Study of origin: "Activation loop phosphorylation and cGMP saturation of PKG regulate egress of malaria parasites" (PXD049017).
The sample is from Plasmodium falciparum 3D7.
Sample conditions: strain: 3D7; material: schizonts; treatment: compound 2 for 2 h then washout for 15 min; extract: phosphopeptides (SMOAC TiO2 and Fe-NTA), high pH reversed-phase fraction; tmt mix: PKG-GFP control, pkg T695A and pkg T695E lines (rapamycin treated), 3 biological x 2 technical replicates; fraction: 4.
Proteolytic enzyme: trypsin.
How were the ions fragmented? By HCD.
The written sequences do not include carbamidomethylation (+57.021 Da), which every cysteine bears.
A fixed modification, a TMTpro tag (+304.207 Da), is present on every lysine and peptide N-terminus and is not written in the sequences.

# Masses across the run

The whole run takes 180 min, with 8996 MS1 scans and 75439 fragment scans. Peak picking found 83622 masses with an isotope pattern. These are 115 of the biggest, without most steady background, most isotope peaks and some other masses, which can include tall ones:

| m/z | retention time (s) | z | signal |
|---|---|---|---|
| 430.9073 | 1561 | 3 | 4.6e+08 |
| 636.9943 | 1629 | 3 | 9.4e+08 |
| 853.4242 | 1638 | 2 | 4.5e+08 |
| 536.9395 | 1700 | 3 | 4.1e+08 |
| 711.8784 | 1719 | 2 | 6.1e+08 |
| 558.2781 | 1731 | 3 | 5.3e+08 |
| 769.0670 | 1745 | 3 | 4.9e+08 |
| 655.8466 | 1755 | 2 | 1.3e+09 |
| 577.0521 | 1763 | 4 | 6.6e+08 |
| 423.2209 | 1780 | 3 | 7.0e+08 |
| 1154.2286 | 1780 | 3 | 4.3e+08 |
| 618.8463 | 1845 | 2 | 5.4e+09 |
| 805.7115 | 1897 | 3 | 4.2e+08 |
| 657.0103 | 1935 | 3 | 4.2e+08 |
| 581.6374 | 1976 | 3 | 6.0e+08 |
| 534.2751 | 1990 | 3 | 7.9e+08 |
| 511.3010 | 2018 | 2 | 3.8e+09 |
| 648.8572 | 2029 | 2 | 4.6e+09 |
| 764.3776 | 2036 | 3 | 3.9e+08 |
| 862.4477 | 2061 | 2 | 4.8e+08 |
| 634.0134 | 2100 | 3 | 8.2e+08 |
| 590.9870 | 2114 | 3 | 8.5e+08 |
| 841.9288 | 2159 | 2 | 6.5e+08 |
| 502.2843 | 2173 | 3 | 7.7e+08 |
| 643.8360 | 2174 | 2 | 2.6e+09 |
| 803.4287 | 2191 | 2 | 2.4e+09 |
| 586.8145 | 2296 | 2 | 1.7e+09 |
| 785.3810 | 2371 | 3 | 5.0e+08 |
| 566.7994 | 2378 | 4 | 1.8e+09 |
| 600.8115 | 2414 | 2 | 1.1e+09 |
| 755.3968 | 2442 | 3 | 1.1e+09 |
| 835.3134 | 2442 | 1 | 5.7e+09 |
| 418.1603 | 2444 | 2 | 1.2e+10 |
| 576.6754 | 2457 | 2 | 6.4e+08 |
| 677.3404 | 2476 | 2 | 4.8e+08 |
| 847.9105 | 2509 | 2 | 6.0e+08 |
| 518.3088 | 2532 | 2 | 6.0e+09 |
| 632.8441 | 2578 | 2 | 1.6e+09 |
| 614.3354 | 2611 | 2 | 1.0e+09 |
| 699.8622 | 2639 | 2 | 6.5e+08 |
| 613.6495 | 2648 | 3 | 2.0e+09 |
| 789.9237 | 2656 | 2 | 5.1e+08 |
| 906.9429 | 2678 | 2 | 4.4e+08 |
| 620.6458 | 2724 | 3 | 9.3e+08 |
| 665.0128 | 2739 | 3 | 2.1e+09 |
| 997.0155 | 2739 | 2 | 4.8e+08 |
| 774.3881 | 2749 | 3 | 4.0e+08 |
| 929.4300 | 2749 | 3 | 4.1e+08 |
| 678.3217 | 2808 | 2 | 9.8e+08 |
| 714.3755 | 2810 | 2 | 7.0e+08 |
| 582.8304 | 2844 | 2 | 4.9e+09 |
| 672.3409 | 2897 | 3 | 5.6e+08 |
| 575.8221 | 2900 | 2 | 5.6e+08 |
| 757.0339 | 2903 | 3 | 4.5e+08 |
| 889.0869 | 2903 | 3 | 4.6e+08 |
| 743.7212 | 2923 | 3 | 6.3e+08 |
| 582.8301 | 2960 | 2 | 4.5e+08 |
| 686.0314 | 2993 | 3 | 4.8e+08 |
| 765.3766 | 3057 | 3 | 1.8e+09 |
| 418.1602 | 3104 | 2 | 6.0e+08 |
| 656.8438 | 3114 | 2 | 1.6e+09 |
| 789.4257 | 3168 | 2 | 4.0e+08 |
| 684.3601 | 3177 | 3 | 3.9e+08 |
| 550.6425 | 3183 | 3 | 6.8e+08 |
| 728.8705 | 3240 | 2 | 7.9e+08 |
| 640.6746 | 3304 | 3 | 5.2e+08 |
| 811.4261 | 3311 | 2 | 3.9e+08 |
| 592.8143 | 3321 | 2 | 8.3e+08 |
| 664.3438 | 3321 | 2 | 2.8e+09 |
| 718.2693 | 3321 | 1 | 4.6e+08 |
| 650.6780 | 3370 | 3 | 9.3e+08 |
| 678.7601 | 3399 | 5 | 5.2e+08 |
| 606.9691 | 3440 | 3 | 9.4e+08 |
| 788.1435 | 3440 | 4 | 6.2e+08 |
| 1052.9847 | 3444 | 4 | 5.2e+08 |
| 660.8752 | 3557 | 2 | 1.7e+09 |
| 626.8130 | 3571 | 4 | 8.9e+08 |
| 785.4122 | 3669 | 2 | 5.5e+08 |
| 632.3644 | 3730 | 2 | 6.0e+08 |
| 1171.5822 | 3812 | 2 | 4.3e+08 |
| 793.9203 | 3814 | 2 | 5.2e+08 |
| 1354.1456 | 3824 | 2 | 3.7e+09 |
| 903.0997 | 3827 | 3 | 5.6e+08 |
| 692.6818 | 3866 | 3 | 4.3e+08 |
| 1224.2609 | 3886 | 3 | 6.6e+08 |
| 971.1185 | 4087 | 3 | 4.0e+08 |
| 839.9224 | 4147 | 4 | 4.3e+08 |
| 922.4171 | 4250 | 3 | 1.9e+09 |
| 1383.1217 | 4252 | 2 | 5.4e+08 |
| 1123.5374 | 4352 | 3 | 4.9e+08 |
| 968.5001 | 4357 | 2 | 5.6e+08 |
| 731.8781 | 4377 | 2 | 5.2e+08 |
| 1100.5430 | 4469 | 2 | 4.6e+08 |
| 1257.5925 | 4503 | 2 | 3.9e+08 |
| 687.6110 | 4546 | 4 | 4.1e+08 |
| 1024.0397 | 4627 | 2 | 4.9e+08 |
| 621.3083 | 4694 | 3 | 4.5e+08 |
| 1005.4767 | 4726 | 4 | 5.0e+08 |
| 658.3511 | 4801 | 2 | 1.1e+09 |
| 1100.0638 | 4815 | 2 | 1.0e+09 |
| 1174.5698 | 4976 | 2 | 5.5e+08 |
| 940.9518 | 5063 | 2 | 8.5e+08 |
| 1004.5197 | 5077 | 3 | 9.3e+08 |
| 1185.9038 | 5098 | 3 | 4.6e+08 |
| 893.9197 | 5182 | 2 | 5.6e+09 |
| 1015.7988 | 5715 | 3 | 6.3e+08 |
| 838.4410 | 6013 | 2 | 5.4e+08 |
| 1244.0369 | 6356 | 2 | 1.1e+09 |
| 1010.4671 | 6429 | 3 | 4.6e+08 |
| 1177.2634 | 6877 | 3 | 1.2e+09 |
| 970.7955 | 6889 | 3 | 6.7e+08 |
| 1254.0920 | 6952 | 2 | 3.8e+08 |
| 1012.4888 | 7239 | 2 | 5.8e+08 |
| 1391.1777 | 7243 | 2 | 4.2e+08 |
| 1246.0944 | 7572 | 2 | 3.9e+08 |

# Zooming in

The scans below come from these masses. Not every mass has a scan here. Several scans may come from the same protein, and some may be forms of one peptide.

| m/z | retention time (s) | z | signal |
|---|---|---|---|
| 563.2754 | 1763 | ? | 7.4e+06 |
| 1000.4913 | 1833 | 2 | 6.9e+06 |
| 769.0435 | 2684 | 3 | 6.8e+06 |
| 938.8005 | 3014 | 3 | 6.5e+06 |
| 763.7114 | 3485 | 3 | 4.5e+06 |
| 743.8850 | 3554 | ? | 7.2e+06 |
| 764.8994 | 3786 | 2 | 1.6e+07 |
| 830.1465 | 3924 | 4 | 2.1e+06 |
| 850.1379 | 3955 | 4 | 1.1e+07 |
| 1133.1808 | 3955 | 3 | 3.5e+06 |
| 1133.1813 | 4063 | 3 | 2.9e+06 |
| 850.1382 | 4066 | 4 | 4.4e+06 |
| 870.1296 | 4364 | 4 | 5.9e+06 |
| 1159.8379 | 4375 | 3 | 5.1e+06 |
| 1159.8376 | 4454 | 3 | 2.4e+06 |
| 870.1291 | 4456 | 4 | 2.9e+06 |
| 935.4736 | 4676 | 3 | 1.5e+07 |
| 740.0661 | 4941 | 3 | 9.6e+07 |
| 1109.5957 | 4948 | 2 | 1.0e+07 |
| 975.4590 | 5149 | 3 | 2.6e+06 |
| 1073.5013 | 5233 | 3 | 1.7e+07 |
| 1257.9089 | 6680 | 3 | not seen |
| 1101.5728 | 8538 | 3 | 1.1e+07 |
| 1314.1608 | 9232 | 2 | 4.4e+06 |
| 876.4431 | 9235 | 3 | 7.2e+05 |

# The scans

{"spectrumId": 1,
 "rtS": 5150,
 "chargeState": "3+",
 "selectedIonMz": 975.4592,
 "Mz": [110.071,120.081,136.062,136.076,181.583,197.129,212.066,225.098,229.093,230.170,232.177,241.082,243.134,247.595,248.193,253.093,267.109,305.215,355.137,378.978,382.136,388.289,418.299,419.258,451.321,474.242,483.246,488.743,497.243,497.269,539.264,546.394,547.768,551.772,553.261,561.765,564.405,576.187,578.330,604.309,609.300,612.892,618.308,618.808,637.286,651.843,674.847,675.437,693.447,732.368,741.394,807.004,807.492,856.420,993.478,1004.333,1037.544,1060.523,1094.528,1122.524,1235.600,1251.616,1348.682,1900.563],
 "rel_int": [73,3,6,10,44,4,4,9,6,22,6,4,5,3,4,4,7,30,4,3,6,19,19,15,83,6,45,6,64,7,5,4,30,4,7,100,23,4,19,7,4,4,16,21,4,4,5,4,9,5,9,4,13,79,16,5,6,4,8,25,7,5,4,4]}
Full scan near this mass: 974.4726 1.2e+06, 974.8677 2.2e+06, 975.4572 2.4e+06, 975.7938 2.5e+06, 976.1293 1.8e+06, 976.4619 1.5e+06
Call: LCYDHEIINNGSS[Phospho]DDNEIK - uncertain / LCYDHEIINNGS[Phospho]SDDNEIK - uncertain
Too few site-determining ions to place the modification firmly.
From: 18S rRNA aminocarboxypropyltransferase (PF3D7_1220500, Q8I5K8)
Peak identities, taking the likeliest candidate:
110.071	H immonium
136.076	Y immonium
225.098	DH-CO internal
229.093	NN internal
243.134	EI internal
253.093	DH internal
267.109	HE internal
305.215	cleaved tag
382.136	DHE internal
418.299	b1
451.321	y1
497.243	b5²⁺
546.394	y2-H2O
561.765	b6²⁺
564.405	y2
576.187	CYDH internal
578.330	b2
609.300	b7-H2O²⁺
618.308	b7²⁺
618.808	b7²⁺ 13C
637.286	y8-H2O²⁺
674.847	b8²⁺
675.437	y3-H2O
693.447	y3
741.394	b3
807.492	y4
856.420	b4
993.478	b5
1037.544	y6
1094.528	a6
1122.524	b6
1235.600	b7
1348.682	b8

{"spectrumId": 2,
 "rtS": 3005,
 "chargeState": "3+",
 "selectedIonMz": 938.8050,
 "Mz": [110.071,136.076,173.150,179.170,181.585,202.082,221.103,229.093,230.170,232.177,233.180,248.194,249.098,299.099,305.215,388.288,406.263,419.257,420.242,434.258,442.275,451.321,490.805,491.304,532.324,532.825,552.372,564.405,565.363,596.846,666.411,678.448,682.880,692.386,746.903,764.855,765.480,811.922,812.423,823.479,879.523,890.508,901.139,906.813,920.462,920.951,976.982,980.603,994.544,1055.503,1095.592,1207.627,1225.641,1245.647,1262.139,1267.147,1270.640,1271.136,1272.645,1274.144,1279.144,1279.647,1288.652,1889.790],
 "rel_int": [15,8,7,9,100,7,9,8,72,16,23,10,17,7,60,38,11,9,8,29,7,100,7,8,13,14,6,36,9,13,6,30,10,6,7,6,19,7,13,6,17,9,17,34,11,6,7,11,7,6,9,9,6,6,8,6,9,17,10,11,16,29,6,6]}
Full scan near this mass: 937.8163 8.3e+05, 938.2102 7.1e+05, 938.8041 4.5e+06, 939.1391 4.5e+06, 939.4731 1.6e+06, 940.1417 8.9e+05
Call: EKNT[Phospho]EGNEETDNSNLK - secure
From: Transcription elongation factor SPT6, putative (PF3D7_1406200, Q8IM32)
Peak identities:
305.215	cleaved tag
406.263	a1
434.258	b1
451.321	y1
490.805	b3²⁺
491.304	b3²⁺ 13C
532.324	b4-H3PO4²⁺
532.825	b4-H3PO4²⁺ 13C
564.405	y2
596.846	b5-H3PO4²⁺
678.448	y3
746.903	b8-H3PO4²⁺
765.480	y4
879.523	y5
980.603	b3
994.544	y6
1095.592	y7
1272.645	b5-H2O

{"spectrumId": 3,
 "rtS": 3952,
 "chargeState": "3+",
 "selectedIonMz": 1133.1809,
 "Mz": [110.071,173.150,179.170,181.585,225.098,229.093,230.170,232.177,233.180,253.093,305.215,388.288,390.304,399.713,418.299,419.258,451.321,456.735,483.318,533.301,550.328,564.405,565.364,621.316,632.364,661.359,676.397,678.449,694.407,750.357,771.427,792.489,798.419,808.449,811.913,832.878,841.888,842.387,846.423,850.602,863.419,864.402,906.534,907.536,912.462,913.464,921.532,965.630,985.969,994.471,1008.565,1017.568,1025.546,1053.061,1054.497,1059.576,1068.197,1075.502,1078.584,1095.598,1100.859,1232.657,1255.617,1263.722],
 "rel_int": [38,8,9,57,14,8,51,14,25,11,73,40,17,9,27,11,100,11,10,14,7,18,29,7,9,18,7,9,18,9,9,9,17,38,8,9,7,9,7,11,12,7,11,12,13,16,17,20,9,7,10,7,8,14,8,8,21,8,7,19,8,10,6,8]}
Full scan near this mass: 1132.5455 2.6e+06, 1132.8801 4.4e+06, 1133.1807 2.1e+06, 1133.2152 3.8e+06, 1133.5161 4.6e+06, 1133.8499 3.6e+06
Call: IKDS[Phospho]NDEDDS[Phospho]YDHSSINENK - uncertain / IKDS[Phospho]NDEDDSY[Phospho]DHSSINENK - outside chance
Too few site-determining ions to place the modification firmly.
From: Transcription elongation factor SPT6, putative (PF3D7_1406200, Q8IM32)
Peak identities, taking the likeliest candidate:
110.071	H immonium
305.215	cleaved tag
390.304	a1
418.299	b1
451.321	y1
483.318	b3²⁺
565.364	y2
632.364	b6-H3PO4²⁺
676.397	y3-H2O
694.407	y3
808.449	y4
811.913	b9-H3PO4²⁺
850.602	b2
921.532	y5
965.630	b3
1008.565	y6
1095.598	y7
1232.657	y8
1263.722	b6-H3PO4

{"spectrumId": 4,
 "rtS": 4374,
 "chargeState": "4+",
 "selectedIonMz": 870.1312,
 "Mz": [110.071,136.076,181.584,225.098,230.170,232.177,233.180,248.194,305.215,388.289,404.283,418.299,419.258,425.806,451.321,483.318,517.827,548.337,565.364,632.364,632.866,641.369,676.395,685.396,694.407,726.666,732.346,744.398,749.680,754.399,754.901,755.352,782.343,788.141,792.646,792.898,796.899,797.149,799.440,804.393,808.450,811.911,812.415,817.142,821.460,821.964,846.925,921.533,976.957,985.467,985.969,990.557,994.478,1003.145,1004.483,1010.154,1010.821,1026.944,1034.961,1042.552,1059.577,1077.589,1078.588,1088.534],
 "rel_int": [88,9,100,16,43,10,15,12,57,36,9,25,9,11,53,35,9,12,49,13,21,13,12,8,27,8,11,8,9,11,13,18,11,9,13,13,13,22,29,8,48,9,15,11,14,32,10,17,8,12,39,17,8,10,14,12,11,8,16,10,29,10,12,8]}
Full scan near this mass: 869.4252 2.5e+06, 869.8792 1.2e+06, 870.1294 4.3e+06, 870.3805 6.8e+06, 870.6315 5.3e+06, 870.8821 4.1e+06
Call: IKDS[Phospho]NDEDDS[Phospho]YDHSS[Phospho]INENK - uncertain / IKDS[Phospho]NDEDDSY[Phospho]DHSS[Phospho]INENK - outside chance / IKDS[Phospho]NDEDDSYDHS[Phospho]S[Phospho]INENK - outside chance
Too few site-determining ions to place the modification firmly.
From: Transcription elongation factor SPT6, putative (PF3D7_1406200, Q8IM32)
Peak identities, taking the likeliest candidate:
110.071	H immonium
136.076	Y immonium
305.215	cleaved tag
418.299	b1
425.806	b2²⁺
451.321	y1
483.318	b3²⁺
517.827	b4-H3PO4²⁺
548.337	y2-NH3
565.364	y2
632.364	b6-H3PO4²⁺
676.395	y3-H2O
694.407	y3
754.399	b8-H3PO4²⁺
754.901	b8-H3PO4²⁺ 13C
808.450	y4
811.911	b9-H3PO4²⁺
812.415	b9-H3PO4²⁺ 13C
921.533	y5
990.557	y6-H3PO4
1077.589	y7-H3PO4
1078.588	y7-H3PO4 13C
1088.534	y6

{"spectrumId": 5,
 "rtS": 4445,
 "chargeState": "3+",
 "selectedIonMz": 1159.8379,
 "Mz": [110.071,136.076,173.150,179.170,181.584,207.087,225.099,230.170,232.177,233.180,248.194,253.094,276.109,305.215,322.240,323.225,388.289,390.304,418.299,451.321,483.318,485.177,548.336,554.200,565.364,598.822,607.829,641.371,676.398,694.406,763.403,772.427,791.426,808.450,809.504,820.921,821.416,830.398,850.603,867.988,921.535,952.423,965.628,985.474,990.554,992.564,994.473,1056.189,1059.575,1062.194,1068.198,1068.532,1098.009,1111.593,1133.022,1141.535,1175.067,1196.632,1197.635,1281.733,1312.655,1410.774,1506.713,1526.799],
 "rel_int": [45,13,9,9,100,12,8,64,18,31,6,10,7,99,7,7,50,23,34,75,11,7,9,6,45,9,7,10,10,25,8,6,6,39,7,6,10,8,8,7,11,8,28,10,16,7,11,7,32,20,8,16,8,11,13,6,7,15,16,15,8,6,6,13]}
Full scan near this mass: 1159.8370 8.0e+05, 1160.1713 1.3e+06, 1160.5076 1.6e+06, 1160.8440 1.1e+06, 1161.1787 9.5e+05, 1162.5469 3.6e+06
Call: IKDSNDEDDS[Phospho]YDHS[Phospho]S[Phospho]INENK - favoured / IKDSNDEDDS[Phospho]Y[Phospho]DHSS[Phospho]INENK - outside chance / IKDSNDEDDSY[Phospho]DHS[Phospho]S[Phospho]INENK - outside chance
Too few site-determining ions to place the modification firmly.
From: Transcription elongation factor SPT6, putative (PF3D7_1406200, Q8IM32)
Peak identities, taking the likeliest candidate:
110.071	H immonium
136.076	Y immonium
305.215	cleaved tag
390.304	a1
418.299	b1
451.321	y1
483.318	b3²⁺
548.336	y2-NH3
565.364	y2
641.371	b6²⁺
676.398	y3-H2O
694.406	y3
763.403	b8²⁺
791.426	y4-NH3
808.450	y4
820.921	b9²⁺
821.416	b9²⁺ 13C
850.603	b2
921.535	y5
965.628	b3
990.554	y6-H3PO4
994.473	b12-H3PO4²⁺
1281.733	b6
1410.774	b7

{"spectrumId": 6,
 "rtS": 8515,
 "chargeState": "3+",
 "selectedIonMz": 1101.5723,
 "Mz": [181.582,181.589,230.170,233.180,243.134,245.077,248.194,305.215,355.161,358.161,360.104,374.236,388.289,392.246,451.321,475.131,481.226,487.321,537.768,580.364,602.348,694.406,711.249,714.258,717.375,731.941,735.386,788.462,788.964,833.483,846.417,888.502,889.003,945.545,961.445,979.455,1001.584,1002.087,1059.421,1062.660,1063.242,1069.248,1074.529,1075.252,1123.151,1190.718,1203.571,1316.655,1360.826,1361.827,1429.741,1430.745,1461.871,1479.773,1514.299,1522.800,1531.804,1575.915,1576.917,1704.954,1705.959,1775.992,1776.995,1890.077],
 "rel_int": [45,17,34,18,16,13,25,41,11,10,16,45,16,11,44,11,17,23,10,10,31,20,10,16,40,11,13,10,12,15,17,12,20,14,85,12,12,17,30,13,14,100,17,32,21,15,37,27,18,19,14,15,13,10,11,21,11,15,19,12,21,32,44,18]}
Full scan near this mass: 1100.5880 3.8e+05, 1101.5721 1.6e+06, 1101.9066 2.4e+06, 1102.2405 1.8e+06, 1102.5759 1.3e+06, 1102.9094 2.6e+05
Call: S[Phospho]LDDEDLELIAENTGIQVIRNEK - secure
From: Transcription elongation factor SPT6, putative (PF3D7_1406200, Q8IM32)
Peak identities:
243.134	LE internal
245.077	DE internal
305.215	cleaved tag
358.161	EDL internal
360.104	DDE internal
451.321	y1
475.131	DDED internal
487.321	b2-H3PO4
580.364	y2
602.348	b3-H3PO4
694.406	y3
717.375	b4-H3PO4
788.462	y11²⁺
788.964	y11²⁺ 13C
833.483	y4-NH3
846.417	b5-H3PO4
888.502	y13²⁺
889.003	y13²⁺ 13C
961.445	b6-H3PO4
1001.584	y15²⁺
1002.087	y15²⁺ 13C
1059.421	b6
1062.660	y6
1074.529	b7-H3PO4
1190.718	y7
1203.571	b8-H3PO4
1316.655	b9-H3PO4
1360.826	y9
1361.827	y9 13C
1429.741	b10-H3PO4
1430.745	b10-H3PO4 13C
1461.871	y10
1575.915	y11
1576.917	y11 13C
1704.954	y12
1705.959	y12 13C
1775.992	y13
1776.995	y13 13C

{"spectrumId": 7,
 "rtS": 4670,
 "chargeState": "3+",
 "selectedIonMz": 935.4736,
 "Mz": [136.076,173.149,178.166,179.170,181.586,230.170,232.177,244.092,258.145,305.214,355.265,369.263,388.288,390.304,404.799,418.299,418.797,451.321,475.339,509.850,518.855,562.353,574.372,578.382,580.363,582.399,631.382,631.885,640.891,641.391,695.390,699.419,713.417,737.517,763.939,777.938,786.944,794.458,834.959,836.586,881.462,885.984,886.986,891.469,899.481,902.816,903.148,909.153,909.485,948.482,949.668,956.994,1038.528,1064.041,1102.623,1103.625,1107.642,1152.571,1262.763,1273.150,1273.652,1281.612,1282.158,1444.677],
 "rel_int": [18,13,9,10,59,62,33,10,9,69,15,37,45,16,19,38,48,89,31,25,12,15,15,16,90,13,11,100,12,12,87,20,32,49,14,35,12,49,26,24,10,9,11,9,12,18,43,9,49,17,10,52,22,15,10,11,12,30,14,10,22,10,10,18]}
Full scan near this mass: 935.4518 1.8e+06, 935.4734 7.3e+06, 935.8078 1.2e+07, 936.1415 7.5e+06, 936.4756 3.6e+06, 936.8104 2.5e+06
Call: KVIS[Phospho]EDYENEDVDEK - secure
From: Transcription elongation factor SPT6, putative (PF3D7_1406200, Q8IM32)
Peak identities:
136.076	Y immonium
244.092	EN internal
305.214	cleaved tag
369.263	b1²⁺
418.797	b2²⁺
451.321	y1
475.339	b3²⁺
509.850	b4-H3PO4²⁺
562.353	y2-H2O
574.372	b5-H3PO4²⁺
580.363	y2
631.885	b6-H3PO4²⁺
695.390	y3
713.417	b7-H3PO4²⁺
737.517	b1
777.938	b8-H3PO4²⁺
794.458	y4
834.959	b9-H3PO4²⁺
836.586	b2
891.469	y5-H2O
899.481	b10-H3PO4²⁺
902.816	prec-H3PO4³⁺
903.148	prec-H3PO4³⁺ 13C
909.485	y5
949.668	b3
956.994	b11-H3PO4²⁺
1038.528	y6
1064.041	b13-H3PO4²⁺
1152.571	y7
1262.763	b6-H3PO4
1281.612	y8
1444.677	y9

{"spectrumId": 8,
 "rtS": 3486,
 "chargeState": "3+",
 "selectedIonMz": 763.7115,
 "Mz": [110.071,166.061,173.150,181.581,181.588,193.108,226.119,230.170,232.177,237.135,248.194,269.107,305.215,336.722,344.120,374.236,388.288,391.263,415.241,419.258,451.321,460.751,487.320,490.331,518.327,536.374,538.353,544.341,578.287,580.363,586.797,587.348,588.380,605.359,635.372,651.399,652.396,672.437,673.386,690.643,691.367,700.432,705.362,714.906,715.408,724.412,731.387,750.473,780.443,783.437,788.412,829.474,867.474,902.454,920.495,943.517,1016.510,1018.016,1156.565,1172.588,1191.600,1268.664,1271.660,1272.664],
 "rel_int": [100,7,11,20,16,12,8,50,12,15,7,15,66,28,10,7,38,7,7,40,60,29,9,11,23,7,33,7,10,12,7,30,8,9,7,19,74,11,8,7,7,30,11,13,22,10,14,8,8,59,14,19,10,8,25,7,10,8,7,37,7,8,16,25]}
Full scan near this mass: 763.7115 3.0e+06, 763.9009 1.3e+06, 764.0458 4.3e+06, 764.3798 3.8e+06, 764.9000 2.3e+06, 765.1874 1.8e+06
Call: NVS[Phospho]IENNDVHMNSK - secure
From: 18S rRNA aminocarboxypropyltransferase (PF3D7_1220500, Q8I5K8)
Peak identities:
110.071	H immonium
237.135	VH internal
269.107	HM internal
305.215	cleaved tag
344.120	NND internal
391.263	a1
419.258	b1
451.321	y1
460.751	y5²⁺
490.331	a2
518.327	b2
538.353	y2
587.348	b3-H3PO4
635.372	y3-NH3
652.396	y3
700.432	b4-H3PO4
783.437	y4
829.474	b5-H3PO4
920.495	y5
943.517	b6-H3PO4
1172.588	b8-H3PO4
1271.660	b9-H3PO4
1272.664	b9-H3PO4 13C

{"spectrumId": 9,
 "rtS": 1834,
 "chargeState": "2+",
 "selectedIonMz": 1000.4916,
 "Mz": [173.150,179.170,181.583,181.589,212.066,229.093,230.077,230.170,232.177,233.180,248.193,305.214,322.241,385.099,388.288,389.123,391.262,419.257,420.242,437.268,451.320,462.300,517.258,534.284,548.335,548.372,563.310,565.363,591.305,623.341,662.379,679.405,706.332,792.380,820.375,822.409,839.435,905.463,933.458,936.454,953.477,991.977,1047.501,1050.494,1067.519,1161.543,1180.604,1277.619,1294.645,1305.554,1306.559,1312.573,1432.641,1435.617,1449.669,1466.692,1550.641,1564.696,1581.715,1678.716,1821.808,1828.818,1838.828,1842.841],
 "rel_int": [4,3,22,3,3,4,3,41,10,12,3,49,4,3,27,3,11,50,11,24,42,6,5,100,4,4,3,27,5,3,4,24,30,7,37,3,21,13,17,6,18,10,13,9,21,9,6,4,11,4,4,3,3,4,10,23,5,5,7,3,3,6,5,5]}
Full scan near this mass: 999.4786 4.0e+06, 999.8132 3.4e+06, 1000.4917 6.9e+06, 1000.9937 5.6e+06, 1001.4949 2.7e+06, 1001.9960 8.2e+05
Call: NNGDNINNCNNK with an M+1 precursor - probable / DNNS[Phospho]LLS[Phospho]INNK - outside chance
More than one sequence is compatible with the scan.
Peak identities, taking the likeliest candidate:
305.214	cleaved tag
389.123	NNC internal
391.262	a1
419.257	b1
451.320	y1
548.335	y2-NH3
565.363	y2
662.379	y3-NH3
679.405	y3
822.409	y4-NH3
839.435	y4
936.454	y5-NH3
953.477	y5
1050.494	y6-NH3
1067.519	y6
1180.604	y7
1277.619	y8-NH3
1294.645	y8
1449.669	y10-NH3
1466.692	y10

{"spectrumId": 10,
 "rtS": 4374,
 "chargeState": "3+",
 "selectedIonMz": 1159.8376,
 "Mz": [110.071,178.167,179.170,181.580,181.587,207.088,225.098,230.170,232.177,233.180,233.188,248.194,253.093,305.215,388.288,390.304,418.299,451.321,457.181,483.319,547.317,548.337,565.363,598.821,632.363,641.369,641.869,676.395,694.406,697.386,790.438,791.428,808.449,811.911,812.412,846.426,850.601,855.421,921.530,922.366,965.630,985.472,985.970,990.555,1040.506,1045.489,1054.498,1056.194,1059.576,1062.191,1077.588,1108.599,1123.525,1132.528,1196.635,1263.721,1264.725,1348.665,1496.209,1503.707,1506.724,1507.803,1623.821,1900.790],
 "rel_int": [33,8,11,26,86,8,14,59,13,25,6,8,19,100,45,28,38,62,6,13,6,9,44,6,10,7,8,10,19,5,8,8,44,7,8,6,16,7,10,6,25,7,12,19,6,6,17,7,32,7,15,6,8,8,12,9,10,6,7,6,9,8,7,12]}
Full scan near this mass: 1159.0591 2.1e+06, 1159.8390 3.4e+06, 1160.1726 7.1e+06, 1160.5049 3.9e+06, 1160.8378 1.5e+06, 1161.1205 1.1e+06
Call: IKDS[Phospho]NDEDDS[Phospho]YDHSS[Phospho]INENK - uncertain / IKDS[Phospho]NDEDDSY[Phospho]DHSS[Phospho]INENK - uncertain
Too few site-determining ions to place the modification firmly.
From: Transcription elongation factor SPT6, putative (PF3D7_1406200, Q8IM32)
Peak identities, taking the likeliest candidate:
110.071	H immonium
305.215	cleaved tag
390.304	a1
418.299	b1
451.321	y1
483.319	b3²⁺
548.337	y2-NH3
565.363	y2
632.363	b6-H3PO4²⁺
676.395	y3-H2O
694.406	y3
790.438	y4-H2O
791.428	y4-NH3
808.449	y4
811.911	b9-H3PO4²⁺
812.412	b9-H3PO4²⁺ 13C
850.601	b2
921.530	y5
965.630	b3
990.555	y6-H3PO4
1077.588	y7-H3PO4
1263.721	b6-H3PO4
1264.725	b6-H3PO4 13C
1507.803	b8-H3PO4

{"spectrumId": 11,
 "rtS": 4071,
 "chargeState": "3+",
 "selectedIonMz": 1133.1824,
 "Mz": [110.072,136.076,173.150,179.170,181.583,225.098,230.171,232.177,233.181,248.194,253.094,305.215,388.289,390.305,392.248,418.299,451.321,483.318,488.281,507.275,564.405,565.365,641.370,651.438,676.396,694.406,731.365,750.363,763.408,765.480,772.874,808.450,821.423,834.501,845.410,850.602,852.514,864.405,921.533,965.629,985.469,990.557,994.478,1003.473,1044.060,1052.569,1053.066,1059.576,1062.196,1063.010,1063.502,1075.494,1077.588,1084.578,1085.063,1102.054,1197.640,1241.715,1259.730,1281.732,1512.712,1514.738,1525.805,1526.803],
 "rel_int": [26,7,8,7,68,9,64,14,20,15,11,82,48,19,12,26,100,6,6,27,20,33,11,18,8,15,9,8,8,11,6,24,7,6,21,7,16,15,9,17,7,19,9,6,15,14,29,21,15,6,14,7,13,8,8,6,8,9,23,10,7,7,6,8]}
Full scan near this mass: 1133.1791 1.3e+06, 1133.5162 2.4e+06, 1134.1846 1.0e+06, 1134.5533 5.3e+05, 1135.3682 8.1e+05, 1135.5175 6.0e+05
Call: IKDSNDEDDS[Phospho]YDHSS[Phospho]INENK - probable
From: Transcription elongation factor SPT6, putative (PF3D7_1406200, Q8IM32)
Peak identities:
110.072	H immonium
136.076	Y immonium
305.215	cleaved tag
390.305	a1
418.299	b1
451.321	y1
483.318	b3²⁺
565.365	y2
641.370	b6²⁺
676.396	y3-H2O
694.406	y3
763.408	b8²⁺
808.450	y4
850.602	b2
921.533	y5
965.629	b3
990.557	y6-H3PO4
994.478	b12-H3PO4²⁺
1063.010	b13-H3PO4²⁺
1063.502	b13-H3PO4²⁺ 13C
1077.588	y7-H3PO4
1281.732	b6
1525.805	b8
1526.803	b8 13C

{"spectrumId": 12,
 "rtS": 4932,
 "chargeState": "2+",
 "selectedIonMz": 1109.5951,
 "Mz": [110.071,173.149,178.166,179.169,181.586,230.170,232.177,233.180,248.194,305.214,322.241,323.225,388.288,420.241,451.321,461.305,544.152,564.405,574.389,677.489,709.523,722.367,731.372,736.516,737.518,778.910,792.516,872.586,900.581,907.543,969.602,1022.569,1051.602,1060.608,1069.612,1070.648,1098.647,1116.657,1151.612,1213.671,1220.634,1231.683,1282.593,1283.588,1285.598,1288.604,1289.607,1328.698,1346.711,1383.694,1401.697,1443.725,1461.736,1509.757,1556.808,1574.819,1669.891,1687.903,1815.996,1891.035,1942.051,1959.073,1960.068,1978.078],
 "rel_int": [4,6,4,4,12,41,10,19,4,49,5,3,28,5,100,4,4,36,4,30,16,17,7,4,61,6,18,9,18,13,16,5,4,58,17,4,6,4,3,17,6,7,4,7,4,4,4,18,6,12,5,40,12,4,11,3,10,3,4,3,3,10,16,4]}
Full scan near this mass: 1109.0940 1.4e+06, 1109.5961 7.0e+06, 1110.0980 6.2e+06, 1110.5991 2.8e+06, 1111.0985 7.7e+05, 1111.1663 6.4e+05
Call: KYS[Phospho]EDDDIIK - secure
From: Transcription elongation factor SPT6, putative (PF3D7_1406200, Q8IM32)
Peak identities:
305.214	cleaved tag
451.321	y1
564.405	y2
677.489	y3
709.523	a1
722.367	b7-H3PO4²⁺
737.518	b1
778.910	b8-H3PO4²⁺
792.516	y4
872.586	a2
900.581	b2
907.543	y5
969.602	b3-H3PO4
1022.569	y6
1060.608	prec-H3PO4²⁺
1098.647	b4-H3PO4
1151.612	y7
1213.671	b5-H3PO4
1220.634	y8-H3PO4
1328.698	b6-H3PO4
1383.694	y9-H3PO4
1443.725	b7-H3PO4
1556.808	b8-H3PO4
1669.891	b9-H3PO4

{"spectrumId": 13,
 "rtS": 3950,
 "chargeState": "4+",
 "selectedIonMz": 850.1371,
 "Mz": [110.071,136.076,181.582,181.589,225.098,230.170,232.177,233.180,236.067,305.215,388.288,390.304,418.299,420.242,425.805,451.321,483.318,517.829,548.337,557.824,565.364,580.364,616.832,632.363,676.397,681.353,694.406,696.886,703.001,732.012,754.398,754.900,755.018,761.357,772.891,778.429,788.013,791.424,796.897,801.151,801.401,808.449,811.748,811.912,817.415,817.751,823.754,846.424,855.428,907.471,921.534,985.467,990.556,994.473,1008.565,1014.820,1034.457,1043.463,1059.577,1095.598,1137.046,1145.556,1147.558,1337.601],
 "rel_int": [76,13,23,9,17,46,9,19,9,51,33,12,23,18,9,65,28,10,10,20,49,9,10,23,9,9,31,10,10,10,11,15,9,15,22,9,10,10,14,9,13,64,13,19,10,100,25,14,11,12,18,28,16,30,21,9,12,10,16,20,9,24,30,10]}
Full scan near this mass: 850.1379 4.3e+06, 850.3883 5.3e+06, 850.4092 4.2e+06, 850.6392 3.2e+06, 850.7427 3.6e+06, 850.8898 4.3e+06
The same neutral mass as scan 11, in a different charge state, but 2 min earlier. A modification may sit on another residue here, which would move the fragments between the two sites. Shared peaks include that scan's b1, b3²⁺, y1, y2, y3, y4 and y5.
Call: IKDS[Phospho]NDEDDSY[Phospho]DHSSINENK - uncertain / IKDS[Phospho]NDEDDS[Phospho]YDHSSINENK - outside chance
Too few site-determining ions to place the modification firmly.
From: Transcription elongation factor SPT6, putative (PF3D7_1406200, Q8IM32)
Peak identities, taking the likeliest candidate:
110.071	H immonium
136.076	Y immonium
225.098	HS internal
305.215	cleaved tag
390.304	a1
418.299	b1
425.805	b2²⁺
451.321	y1
483.318	b3²⁺
517.829	b4-H3PO4²⁺
548.337	y2-NH3
565.364	y2
616.832	y8²⁺
632.363	b6-H3PO4²⁺
676.397	y3-H2O
681.353	b6²⁺
694.406	y3
696.886	b7-H3PO4²⁺
754.398	b8-H3PO4²⁺
754.900	b8-H3PO4²⁺ 13C
791.424	y4-NH3
808.449	y4
811.912	b9-H3PO4²⁺
855.428	b10-H3PO4²⁺
921.534	y5
990.556	y6-H2O
1008.565	y6
1034.457	b12-H3PO4²⁺
1095.598	y7

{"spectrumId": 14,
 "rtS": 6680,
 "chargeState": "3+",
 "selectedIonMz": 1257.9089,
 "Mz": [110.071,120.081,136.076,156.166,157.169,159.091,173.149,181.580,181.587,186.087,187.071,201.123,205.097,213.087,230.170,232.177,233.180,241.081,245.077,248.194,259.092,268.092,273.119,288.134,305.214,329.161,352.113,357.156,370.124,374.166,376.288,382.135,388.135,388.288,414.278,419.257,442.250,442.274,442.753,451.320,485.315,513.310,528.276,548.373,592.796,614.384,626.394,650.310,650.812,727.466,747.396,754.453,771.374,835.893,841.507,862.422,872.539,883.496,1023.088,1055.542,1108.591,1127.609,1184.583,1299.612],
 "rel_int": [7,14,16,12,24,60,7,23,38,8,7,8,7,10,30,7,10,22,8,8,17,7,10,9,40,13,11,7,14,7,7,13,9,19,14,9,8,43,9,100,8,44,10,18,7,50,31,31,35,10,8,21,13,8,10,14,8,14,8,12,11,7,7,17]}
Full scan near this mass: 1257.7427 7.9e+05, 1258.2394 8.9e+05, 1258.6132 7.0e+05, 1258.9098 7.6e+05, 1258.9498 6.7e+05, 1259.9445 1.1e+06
Call: HALQEGDEDLEEEEEEGFGVTS[Phospho]DNIYK with an M+1 precursor - favoured / HALQEGDEDLEEEEEEGFGVT[Phospho]SDNIYK with an M+1 precursor - outside chance
Too few site-determining ions to place the modification firmly.
From: Transcription elongation factor SPT6, putative (PF3D7_1406200, Q8IM32)
Peak identities, taking the likeliest candidate:
110.071	H immonium
120.081	F immonium
136.076	Y immonium
187.071	EG internal
201.123	VT internal
205.097	GF internal
241.081	EE-H2O internal
245.077	DE internal
259.092	EE internal
305.214	cleaved tag
370.124	EEE-H2O internal
388.135	EEE internal
414.278	a1
442.250	b5²⁺
442.274	b1
442.753	b5²⁺ 13C
451.320	y1
485.315	a2
513.310	b2
528.276	b7²⁺
592.796	b8²⁺
614.384	y2
626.394	b3
650.310	b9²⁺
650.812	b9²⁺ 13C
727.466	y3
754.453	b4
771.374	b11²⁺
835.893	b12²⁺
841.507	y4
883.496	b5
1055.542	b7
1184.583	b8
1299.612	b9

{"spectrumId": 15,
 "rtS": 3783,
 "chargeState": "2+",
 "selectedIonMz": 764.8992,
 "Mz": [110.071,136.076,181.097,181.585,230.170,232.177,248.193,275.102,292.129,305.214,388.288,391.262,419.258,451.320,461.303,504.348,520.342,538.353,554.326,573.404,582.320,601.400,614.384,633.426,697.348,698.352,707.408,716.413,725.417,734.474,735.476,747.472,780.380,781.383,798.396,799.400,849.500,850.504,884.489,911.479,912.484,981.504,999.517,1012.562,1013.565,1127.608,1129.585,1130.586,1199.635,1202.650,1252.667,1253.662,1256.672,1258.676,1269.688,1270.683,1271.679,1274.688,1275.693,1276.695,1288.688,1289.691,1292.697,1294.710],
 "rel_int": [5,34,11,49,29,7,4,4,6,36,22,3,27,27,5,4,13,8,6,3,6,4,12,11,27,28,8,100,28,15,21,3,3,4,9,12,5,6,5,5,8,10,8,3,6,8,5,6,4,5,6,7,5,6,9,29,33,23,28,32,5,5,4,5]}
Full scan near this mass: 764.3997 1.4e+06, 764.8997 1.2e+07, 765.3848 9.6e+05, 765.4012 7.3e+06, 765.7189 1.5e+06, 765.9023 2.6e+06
Call: NYDTLS[Phospho]K - secure
From: Cytosolic Fe-S cluster assembly factor NBP35, putative (PF3D7_0910800, Q8I344)
Peak identities:
136.076	Y immonium
305.214	cleaved tag
391.262	a1
419.258	b1
451.320	y1
520.342	y2-H3PO4
554.326	a2
582.320	b2
633.426	y3-H3PO4
697.348	b3
734.474	y4-H3PO4
780.380	b4-H2O
798.396	b4
849.500	y5-H3PO4
911.479	b5
1012.562	y6-H3PO4

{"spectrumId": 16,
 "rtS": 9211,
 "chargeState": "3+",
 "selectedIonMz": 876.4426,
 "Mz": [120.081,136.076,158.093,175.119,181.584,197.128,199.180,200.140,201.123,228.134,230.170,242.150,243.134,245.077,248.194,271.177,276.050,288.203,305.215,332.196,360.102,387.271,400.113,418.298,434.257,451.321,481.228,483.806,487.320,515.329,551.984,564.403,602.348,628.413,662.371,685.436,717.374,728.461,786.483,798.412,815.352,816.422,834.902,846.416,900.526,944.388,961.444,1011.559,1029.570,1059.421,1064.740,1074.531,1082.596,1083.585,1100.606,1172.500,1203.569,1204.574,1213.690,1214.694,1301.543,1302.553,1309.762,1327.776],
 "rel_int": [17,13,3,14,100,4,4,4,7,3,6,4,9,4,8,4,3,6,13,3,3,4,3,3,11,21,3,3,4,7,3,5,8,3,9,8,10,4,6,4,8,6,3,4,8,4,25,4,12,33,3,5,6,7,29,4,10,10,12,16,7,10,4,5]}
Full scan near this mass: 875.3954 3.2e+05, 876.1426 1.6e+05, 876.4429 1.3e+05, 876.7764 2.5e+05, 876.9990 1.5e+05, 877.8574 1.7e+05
Against scan 6, the neutral mass is about 675.39 Da lighter. Recurring here: that scan's b6. Shifted by that mass: scan 6's y6 to 387.271 (y3 here), y7 to 515.329 (y4 here), y9 to 685.436 (y6 here), y10 to 786.483 (y7 here), y11 to 900.526 (y8 here).
Call: S[Phospho]LDDEDLELIAENTGIQVIR - secure
From: Transcription elongation factor SPT6, putative (PF3D7_1406200, Q8IM32)
Peak identities:
158.093	y1-NH3
175.119	y1
200.140	QV-CO internal
228.134	QV internal
242.150	IQ internal
243.134	LE internal
245.077	DE internal
271.177	y2-NH3
288.203	y2
305.215	cleaved tag
360.102	DDE internal
387.271	y3
487.320	b2-H3PO4
515.329	y4
602.348	b3-H3PO4
628.413	y5
685.436	y6
717.374	b4-H3PO4
786.483	y7
815.352	b4
846.416	b5-H3PO4
900.526	y8
944.388	b5
961.444	b6-H3PO4
1011.559	y9-H2O
1029.570	y9
1059.421	b6
1074.531	b7-H3PO4
1082.596	y10-H2O
1083.585	y10-NH3
1100.606	y10
1172.500	b7
1203.569	b8-H3PO4
1204.574	b8-H3PO4 13C
1213.690	y11
1214.694	y11 13C
1301.543	b8
1302.553	b8 13C

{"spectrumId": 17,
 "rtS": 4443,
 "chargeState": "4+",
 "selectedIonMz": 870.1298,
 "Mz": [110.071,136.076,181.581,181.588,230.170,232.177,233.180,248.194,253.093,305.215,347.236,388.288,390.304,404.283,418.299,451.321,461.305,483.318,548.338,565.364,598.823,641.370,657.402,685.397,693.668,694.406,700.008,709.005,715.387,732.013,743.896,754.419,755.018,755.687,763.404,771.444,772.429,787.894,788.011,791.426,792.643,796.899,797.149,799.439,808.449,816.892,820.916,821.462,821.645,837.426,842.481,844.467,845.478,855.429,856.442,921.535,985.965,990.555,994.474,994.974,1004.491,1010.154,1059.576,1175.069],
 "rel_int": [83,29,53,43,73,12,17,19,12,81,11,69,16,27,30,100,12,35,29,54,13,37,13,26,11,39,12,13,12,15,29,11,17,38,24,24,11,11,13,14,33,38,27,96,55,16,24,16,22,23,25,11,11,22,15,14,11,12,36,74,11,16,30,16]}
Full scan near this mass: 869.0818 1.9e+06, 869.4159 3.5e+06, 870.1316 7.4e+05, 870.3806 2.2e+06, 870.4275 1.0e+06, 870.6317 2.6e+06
Relative to scan 11, this peptide measures about 79.96 Da heavier. Shared peaks include scan 11's b3²⁺, b6²⁺, b8²⁺, y1, y2, y3, y4 and y5.
Call: IKDSNDEDDS[Phospho]YDHS[Phospho]S[Phospho]INENK - probable
From: Transcription elongation factor SPT6, putative (PF3D7_1406200, Q8IM32)
Peak identities:
110.071	H immonium
136.076	Y immonium
305.215	cleaved tag
390.304	a1
418.299	b1
451.321	y1
483.318	b3²⁺
548.338	y2-NH3
565.364	y2
641.370	b6²⁺
694.406	y3
763.404	b8²⁺
791.426	y4-NH3
808.449	y4
820.916	b9²⁺
855.429	b10-H3PO4²⁺
921.535	y5
990.555	y6-H3PO4
994.474	b12-H3PO4²⁺
994.974	b12-H3PO4²⁺ 13C

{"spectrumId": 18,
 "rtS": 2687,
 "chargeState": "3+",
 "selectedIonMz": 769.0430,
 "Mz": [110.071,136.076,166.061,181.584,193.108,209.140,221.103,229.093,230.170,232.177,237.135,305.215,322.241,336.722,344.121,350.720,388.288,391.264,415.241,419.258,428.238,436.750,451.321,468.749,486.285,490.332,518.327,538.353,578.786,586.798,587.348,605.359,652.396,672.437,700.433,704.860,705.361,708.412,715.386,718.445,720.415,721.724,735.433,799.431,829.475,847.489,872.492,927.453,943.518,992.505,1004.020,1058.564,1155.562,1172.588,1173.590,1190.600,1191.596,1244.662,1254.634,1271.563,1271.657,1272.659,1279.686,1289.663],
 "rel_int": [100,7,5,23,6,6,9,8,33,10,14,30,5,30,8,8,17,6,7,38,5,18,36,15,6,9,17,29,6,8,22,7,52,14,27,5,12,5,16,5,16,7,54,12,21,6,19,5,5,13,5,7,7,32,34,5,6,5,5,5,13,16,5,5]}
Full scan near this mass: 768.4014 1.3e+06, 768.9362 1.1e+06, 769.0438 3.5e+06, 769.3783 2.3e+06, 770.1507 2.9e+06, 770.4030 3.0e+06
Relative to scan 8, the neutral mass is about 15.99 Da heavier. The peaks in common include scan 8's b1, b2, y1, y2 and y3. Moved by the same mass, divided by the ion's charge: that scan's y4 to 799.431, y5²⁺ to 468.749.
Call: NVS[Phospho]IENNDVHM[Oxidation]NSK - secure
From: 18S rRNA aminocarboxypropyltransferase (PF3D7_1220500, Q8I5K8)
Peak identities:
110.071	H immonium
209.140	VH-CO internal
229.093	NN internal
237.135	VH internal
305.215	cleaved tag
344.121	NND internal
391.264	a1
419.258	b1
436.750	y5-CH4SO²⁺
451.321	y1
468.749	y5²⁺
490.332	a2
518.327	b2
538.353	y2
587.348	b3-H3PO4
652.396	y3
700.433	b4-H3PO4
704.860	b10-H3PO4²⁺
735.433	y4-CH4SO
799.431	y4
829.475	b5-H3PO4
872.492	y5-CH4SO
927.453	b5
943.518	b6-H3PO4
1172.588	b8-H3PO4
1173.590	b8-H3PO4 13C
1271.657	b9-H3PO4
1272.659	b9-H3PO4 13C

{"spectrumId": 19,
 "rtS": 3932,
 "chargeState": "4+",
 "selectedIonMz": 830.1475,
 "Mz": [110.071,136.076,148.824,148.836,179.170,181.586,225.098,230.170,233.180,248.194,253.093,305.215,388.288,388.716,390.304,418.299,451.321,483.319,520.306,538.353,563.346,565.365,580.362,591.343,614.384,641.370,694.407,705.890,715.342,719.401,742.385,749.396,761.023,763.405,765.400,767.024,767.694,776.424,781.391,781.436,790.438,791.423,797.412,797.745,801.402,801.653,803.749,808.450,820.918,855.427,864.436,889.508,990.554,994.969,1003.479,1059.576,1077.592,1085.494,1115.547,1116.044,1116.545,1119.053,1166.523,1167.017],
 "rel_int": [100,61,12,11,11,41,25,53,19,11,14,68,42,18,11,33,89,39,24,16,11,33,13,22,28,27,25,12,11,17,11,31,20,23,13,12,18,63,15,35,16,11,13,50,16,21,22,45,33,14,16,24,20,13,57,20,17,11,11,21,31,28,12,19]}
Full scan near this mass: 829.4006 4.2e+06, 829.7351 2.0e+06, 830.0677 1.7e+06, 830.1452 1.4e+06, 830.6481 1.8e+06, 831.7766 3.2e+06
Against scan 11, this peptide measures about 79.96 Da lighter. The peaks in common include that scan's b1, b3²⁺, b6²⁺, b8²⁺, y1, y2, y3 and y4.
Call: IKDSNDEDDSYDHSS[Phospho]INENK - probable / IKDSNDEDDSYDHS[Phospho]SINENK - outside chance
Too few site-determining ions to place the modification firmly.
From: Transcription elongation factor SPT6, putative (PF3D7_1406200, Q8IM32)
Peak identities, taking the likeliest candidate:
110.071	H immonium
136.076	Y immonium
225.098	HS internal
253.093	DH internal
305.215	cleaved tag
390.304	a1
418.299	b1
451.321	y1
483.319	b3²⁺
565.365	y2
641.370	b6²⁺
694.407	y3
705.890	b7²⁺
763.405	b8²⁺
790.438	y4-H2O
791.423	y4-NH3
808.450	y4
820.918	b9²⁺
855.427	b10-H2O²⁺
864.436	b10²⁺
990.554	y6-H3PO4
994.969	b12-NH3²⁺
1003.479	b12²⁺
1077.592	y7-H3PO4

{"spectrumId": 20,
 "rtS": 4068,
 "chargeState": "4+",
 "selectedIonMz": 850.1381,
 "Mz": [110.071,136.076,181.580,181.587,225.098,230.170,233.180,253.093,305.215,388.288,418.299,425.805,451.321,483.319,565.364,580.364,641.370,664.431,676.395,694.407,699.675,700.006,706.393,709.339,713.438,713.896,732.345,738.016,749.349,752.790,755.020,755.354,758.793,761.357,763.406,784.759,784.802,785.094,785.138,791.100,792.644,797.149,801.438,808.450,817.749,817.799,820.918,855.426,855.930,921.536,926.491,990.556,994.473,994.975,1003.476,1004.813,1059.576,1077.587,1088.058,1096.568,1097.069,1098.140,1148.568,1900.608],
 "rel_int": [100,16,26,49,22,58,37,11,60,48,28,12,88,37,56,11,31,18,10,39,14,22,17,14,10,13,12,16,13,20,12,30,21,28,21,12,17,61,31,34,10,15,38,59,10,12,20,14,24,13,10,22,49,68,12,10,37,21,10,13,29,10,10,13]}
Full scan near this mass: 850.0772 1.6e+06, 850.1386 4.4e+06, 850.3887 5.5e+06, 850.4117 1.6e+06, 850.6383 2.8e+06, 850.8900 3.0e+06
Same neutral mass as scan 11, at another charge and at about the same time. Recurring here: scan 11's b3²⁺, b6²⁺, b8²⁺, y1, y2, y3, y4 and y5.
Call: IKDSNDEDDS[Phospho]YDHSS[Phospho]INENK - probable / IKDSNDEDDS[Phospho]YDHS[Phospho]SINENK - outside chance
Too few site-determining ions to place the modification firmly.
From: Transcription elongation factor SPT6, putative (PF3D7_1406200, Q8IM32)
Peak identities, taking the likeliest candidate:
110.071	H immonium
136.076	Y immonium
305.215	cleaved tag
418.299	b1
425.805	b2²⁺
451.321	y1
483.319	b3²⁺
565.364	y2
641.370	b6²⁺
676.395	y3-H2O
694.407	y3
763.406	b8²⁺
808.450	y4
820.918	b9²⁺
855.426	b10-H3PO4²⁺
855.930	b10-H3PO4²⁺ 13C
921.536	y5
990.556	y6-H3PO4
994.473	b12-H3PO4²⁺
994.975	b12-H3PO4²⁺ 13C
1077.587	y7-H3PO4

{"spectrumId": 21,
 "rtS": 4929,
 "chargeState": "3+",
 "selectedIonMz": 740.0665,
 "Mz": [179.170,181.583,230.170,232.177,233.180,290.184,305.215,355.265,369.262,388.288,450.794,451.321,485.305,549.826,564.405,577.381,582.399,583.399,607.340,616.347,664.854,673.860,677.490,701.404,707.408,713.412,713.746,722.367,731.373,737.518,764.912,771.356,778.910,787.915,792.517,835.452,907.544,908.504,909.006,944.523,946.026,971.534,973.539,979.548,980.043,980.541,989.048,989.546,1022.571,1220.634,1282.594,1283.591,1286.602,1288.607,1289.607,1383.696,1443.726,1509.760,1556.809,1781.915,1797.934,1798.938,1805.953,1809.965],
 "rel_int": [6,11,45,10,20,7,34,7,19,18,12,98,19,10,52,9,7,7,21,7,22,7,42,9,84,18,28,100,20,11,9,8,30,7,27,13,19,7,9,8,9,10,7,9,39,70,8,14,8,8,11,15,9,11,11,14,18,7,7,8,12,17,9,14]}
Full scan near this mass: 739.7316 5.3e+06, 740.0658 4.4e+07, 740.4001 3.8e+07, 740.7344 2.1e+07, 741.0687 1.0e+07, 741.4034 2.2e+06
Same neutral mass as scan 12, in a different charge state and at about the same time. The peaks in common include that scan's b1, y1, y2, y3, y4, y5 and y6.
Call: KYS[Phospho]EDDDIIK - secure
From: Transcription elongation factor SPT6, putative (PF3D7_1406200, Q8IM32)
Peak identities:
305.215	cleaved tag
369.262	b1²⁺
450.794	b2²⁺
451.321	y1
485.305	b3-H3PO4²⁺
549.826	b4-H3PO4²⁺
564.405	y2
607.340	b5-H3PO4²⁺
664.854	b6-H3PO4²⁺
677.490	y3
707.408	prec-H3PO4³⁺
722.367	b7-H3PO4²⁺
737.518	b1
771.356	b7²⁺
778.910	b8-H3PO4²⁺
792.517	y4
835.452	b9-H3PO4²⁺
907.544	y5
1022.571	y6
1220.634	y8-H3PO4
1383.696	y9-H3PO4
1443.726	b7-H3PO4
1556.809	b8-H3PO4

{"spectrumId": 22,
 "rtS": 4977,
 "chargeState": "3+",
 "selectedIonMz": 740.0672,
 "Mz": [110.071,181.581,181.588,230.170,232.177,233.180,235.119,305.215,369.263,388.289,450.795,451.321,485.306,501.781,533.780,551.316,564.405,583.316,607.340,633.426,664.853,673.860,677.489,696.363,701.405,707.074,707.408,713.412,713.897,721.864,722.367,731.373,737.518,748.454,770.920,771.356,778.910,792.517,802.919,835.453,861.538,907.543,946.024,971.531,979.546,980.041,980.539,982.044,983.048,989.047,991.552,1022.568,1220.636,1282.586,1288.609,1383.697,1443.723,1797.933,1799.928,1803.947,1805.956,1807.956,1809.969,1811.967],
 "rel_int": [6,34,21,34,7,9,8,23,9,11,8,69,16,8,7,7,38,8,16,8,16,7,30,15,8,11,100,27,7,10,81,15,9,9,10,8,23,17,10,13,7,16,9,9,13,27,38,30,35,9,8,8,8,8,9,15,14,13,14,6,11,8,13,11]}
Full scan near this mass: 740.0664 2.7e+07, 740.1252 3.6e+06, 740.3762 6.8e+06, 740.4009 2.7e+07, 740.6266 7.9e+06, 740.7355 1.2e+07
Same precursor as scan 21. The peaks in common include that scan's b2²⁺, b7²⁺, y1, y2, y3, y4, y5 and y6.
Call: KYS[Phospho]EDDDIIK - secure
From: Transcription elongation factor SPT6, putative (PF3D7_1406200, Q8IM32)
Peak identities:
305.215	cleaved tag
369.263	b1²⁺
450.795	b2²⁺
451.321	y1
485.306	b3-H3PO4²⁺
564.405	y2
607.340	b5-H3PO4²⁺
664.853	b6-H3PO4²⁺
677.489	y3
707.408	prec-H3PO4³⁺
722.367	b7-H3PO4²⁺
737.518	b1
771.356	b7²⁺
778.910	b8-H3PO4²⁺
792.517	y4
835.453	b9-H3PO4²⁺
907.543	y5
1022.568	y6
1220.636	y8-H3PO4
1383.697	y9-H3PO4
1443.723	b7-H3PO4

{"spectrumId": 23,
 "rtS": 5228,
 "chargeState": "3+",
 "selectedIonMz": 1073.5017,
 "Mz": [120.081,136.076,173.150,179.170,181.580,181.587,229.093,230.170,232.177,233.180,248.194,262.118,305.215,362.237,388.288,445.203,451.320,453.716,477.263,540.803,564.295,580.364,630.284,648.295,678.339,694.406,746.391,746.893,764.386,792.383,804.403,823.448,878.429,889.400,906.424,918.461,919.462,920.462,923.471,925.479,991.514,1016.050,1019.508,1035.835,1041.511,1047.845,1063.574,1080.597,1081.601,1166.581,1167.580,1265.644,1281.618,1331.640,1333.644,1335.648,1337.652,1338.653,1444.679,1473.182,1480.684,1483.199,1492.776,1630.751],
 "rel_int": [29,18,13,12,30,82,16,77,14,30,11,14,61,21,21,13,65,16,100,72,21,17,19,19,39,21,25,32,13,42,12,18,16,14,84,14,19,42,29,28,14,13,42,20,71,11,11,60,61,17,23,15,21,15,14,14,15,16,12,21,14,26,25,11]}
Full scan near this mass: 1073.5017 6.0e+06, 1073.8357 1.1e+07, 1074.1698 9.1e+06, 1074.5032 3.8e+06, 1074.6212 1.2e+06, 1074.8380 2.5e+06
Call: GDSNNNLFNYADNLS[Phospho]DTRENEK - probable / GDSNNNLFNY[Phospho]ADNLSDTRENEK - outside chance
Too few site-determining ions to place the modification firmly.
From: Transcription elongation factor SPT6, putative (PF3D7_1406200, Q8IM32)
Peak identities, taking the likeliest candidate:
120.081	F immonium
136.076	Y immonium
305.215	cleaved tag
362.237	b1
451.320	y1
477.263	b2
540.803	y6²⁺
564.295	b3
580.364	y2
678.339	b4
694.406	y3
746.391	y10-H3PO4²⁺
746.893	y10-H3PO4²⁺ 13C
764.386	a5
792.383	b5
823.448	y4
878.429	a6
889.400	b6-NH3
906.424	b6
991.514	a7
1019.508	b7
1063.574	y6-NH3
1080.597	y6
1081.601	y6 13C
1166.581	b8
1167.580	b8 13C

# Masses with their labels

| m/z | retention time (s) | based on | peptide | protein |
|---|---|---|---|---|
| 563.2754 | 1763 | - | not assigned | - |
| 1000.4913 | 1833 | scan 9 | NNGDNINNCNNK with an M+1 precursor | - |
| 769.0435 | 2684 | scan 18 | NVS[Phospho]IENNDVHM[Oxidation]NSK | 18S rRNA aminocarboxypropyltransferase (Q8I5K8) |
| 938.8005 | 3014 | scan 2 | EKNT[Phospho]EGNEETDNSNLK | Transcription elongation factor SPT6, putative (Q8IM32) |
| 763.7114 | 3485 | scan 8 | NVS[Phospho]IENNDVHMNSK | 18S rRNA aminocarboxypropyltransferase (Q8I5K8) |
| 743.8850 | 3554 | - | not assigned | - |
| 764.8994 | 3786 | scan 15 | NYDTLS[Phospho]K | Cytosolic Fe-S cluster assembly factor NBP35, putative (Q8I344) |
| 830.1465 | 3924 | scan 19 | IKDSNDEDDSYDHSS[Phospho]INENK (site uncertain) | Transcription elongation factor SPT6, putative (Q8IM32) |
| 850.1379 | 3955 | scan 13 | IKDS[Phospho]NDEDDSY[Phospho]DHSSINENK (site uncertain) | Transcription elongation factor SPT6, putative (Q8IM32) |
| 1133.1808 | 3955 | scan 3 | IKDS[Phospho]NDEDDS[Phospho]YDHSSINENK (site uncertain) | Transcription elongation factor SPT6, putative (Q8IM32) |
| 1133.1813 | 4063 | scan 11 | IKDSNDEDDS[Phospho]YDHSS[Phospho]INENK | Transcription elongation factor SPT6, putative (Q8IM32) |
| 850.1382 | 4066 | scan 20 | IKDSNDEDDS[Phospho]YDHSS[Phospho]INENK (site uncertain) | Transcription elongation factor SPT6, putative (Q8IM32) |
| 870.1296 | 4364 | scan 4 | IKDS[Phospho]NDEDDS[Phospho]YDHSS[Phospho]INENK (site uncertain) | Transcription elongation factor SPT6, putative (Q8IM32) |
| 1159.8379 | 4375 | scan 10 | IKDS[Phospho]NDEDDS[Phospho]YDHSS[Phospho]INENK (site uncertain) | Transcription elongation factor SPT6, putative (Q8IM32) |
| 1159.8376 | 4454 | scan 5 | IKDSNDEDDS[Phospho]YDHS[Phospho]S[Phospho]INENK (site uncertain) | Transcription elongation factor SPT6, putative (Q8IM32) |
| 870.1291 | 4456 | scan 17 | IKDSNDEDDS[Phospho]YDHS[Phospho]S[Phospho]INENK | Transcription elongation factor SPT6, putative (Q8IM32) |
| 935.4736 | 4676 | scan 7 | KVIS[Phospho]EDYENEDVDEK | Transcription elongation factor SPT6, putative (Q8IM32) |
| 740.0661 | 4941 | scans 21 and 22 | KYS[Phospho]EDDDIIK | Transcription elongation factor SPT6, putative (Q8IM32) |
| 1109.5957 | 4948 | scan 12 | KYS[Phospho]EDDDIIK | Transcription elongation factor SPT6, putative (Q8IM32) |
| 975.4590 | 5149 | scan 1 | LCYDHEIINNGSS[Phospho]DDNEIK (site uncertain) | 18S rRNA aminocarboxypropyltransferase (Q8I5K8) |
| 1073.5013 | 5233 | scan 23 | GDSNNNLFNYADNLS[Phospho]DTRENEK (site uncertain) | Transcription elongation factor SPT6, putative (Q8IM32) |
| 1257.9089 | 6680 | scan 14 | HALQEGDEDLEEEEEEGFGVTS[Phospho]DNIYK with an M+1 precursor (site uncertain) | Transcription elongation factor SPT6, putative (Q8IM32) |
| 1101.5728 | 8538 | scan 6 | S[Phospho]LDDEDLELIAENTGIQVIRNEK | Transcription elongation factor SPT6, putative (Q8IM32) |
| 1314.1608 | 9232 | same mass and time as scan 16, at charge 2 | S[Phospho]LDDEDLELIAENTGIQVIR | Transcription elongation factor SPT6, putative (Q8IM32) |
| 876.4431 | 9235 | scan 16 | S[Phospho]LDDEDLELIAENTGIQVIR | Transcription elongation factor SPT6, putative (Q8IM32) |

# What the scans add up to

- Scans 1, 8 and 18: 2 peptides of 18S rRNA aminocarboxypropyltransferase (PF3D7_1220500, Q8I5K8). These scans cover residues 48-61 and 114-132 of its 318 residues.
- Scans 2, 3, 4, 5, 6, 7, 10, 11, 12, 13, 14, 16, 17, 19, 20, 21, 22 and 23: 8 peptides of Transcription elongation factor SPT6, putative (PF3D7_1406200, Q8IM32). These scans cover residues 13-28, 144-158, 321-330, 358-380, 390-409 and 432-480 of its 2820 residues.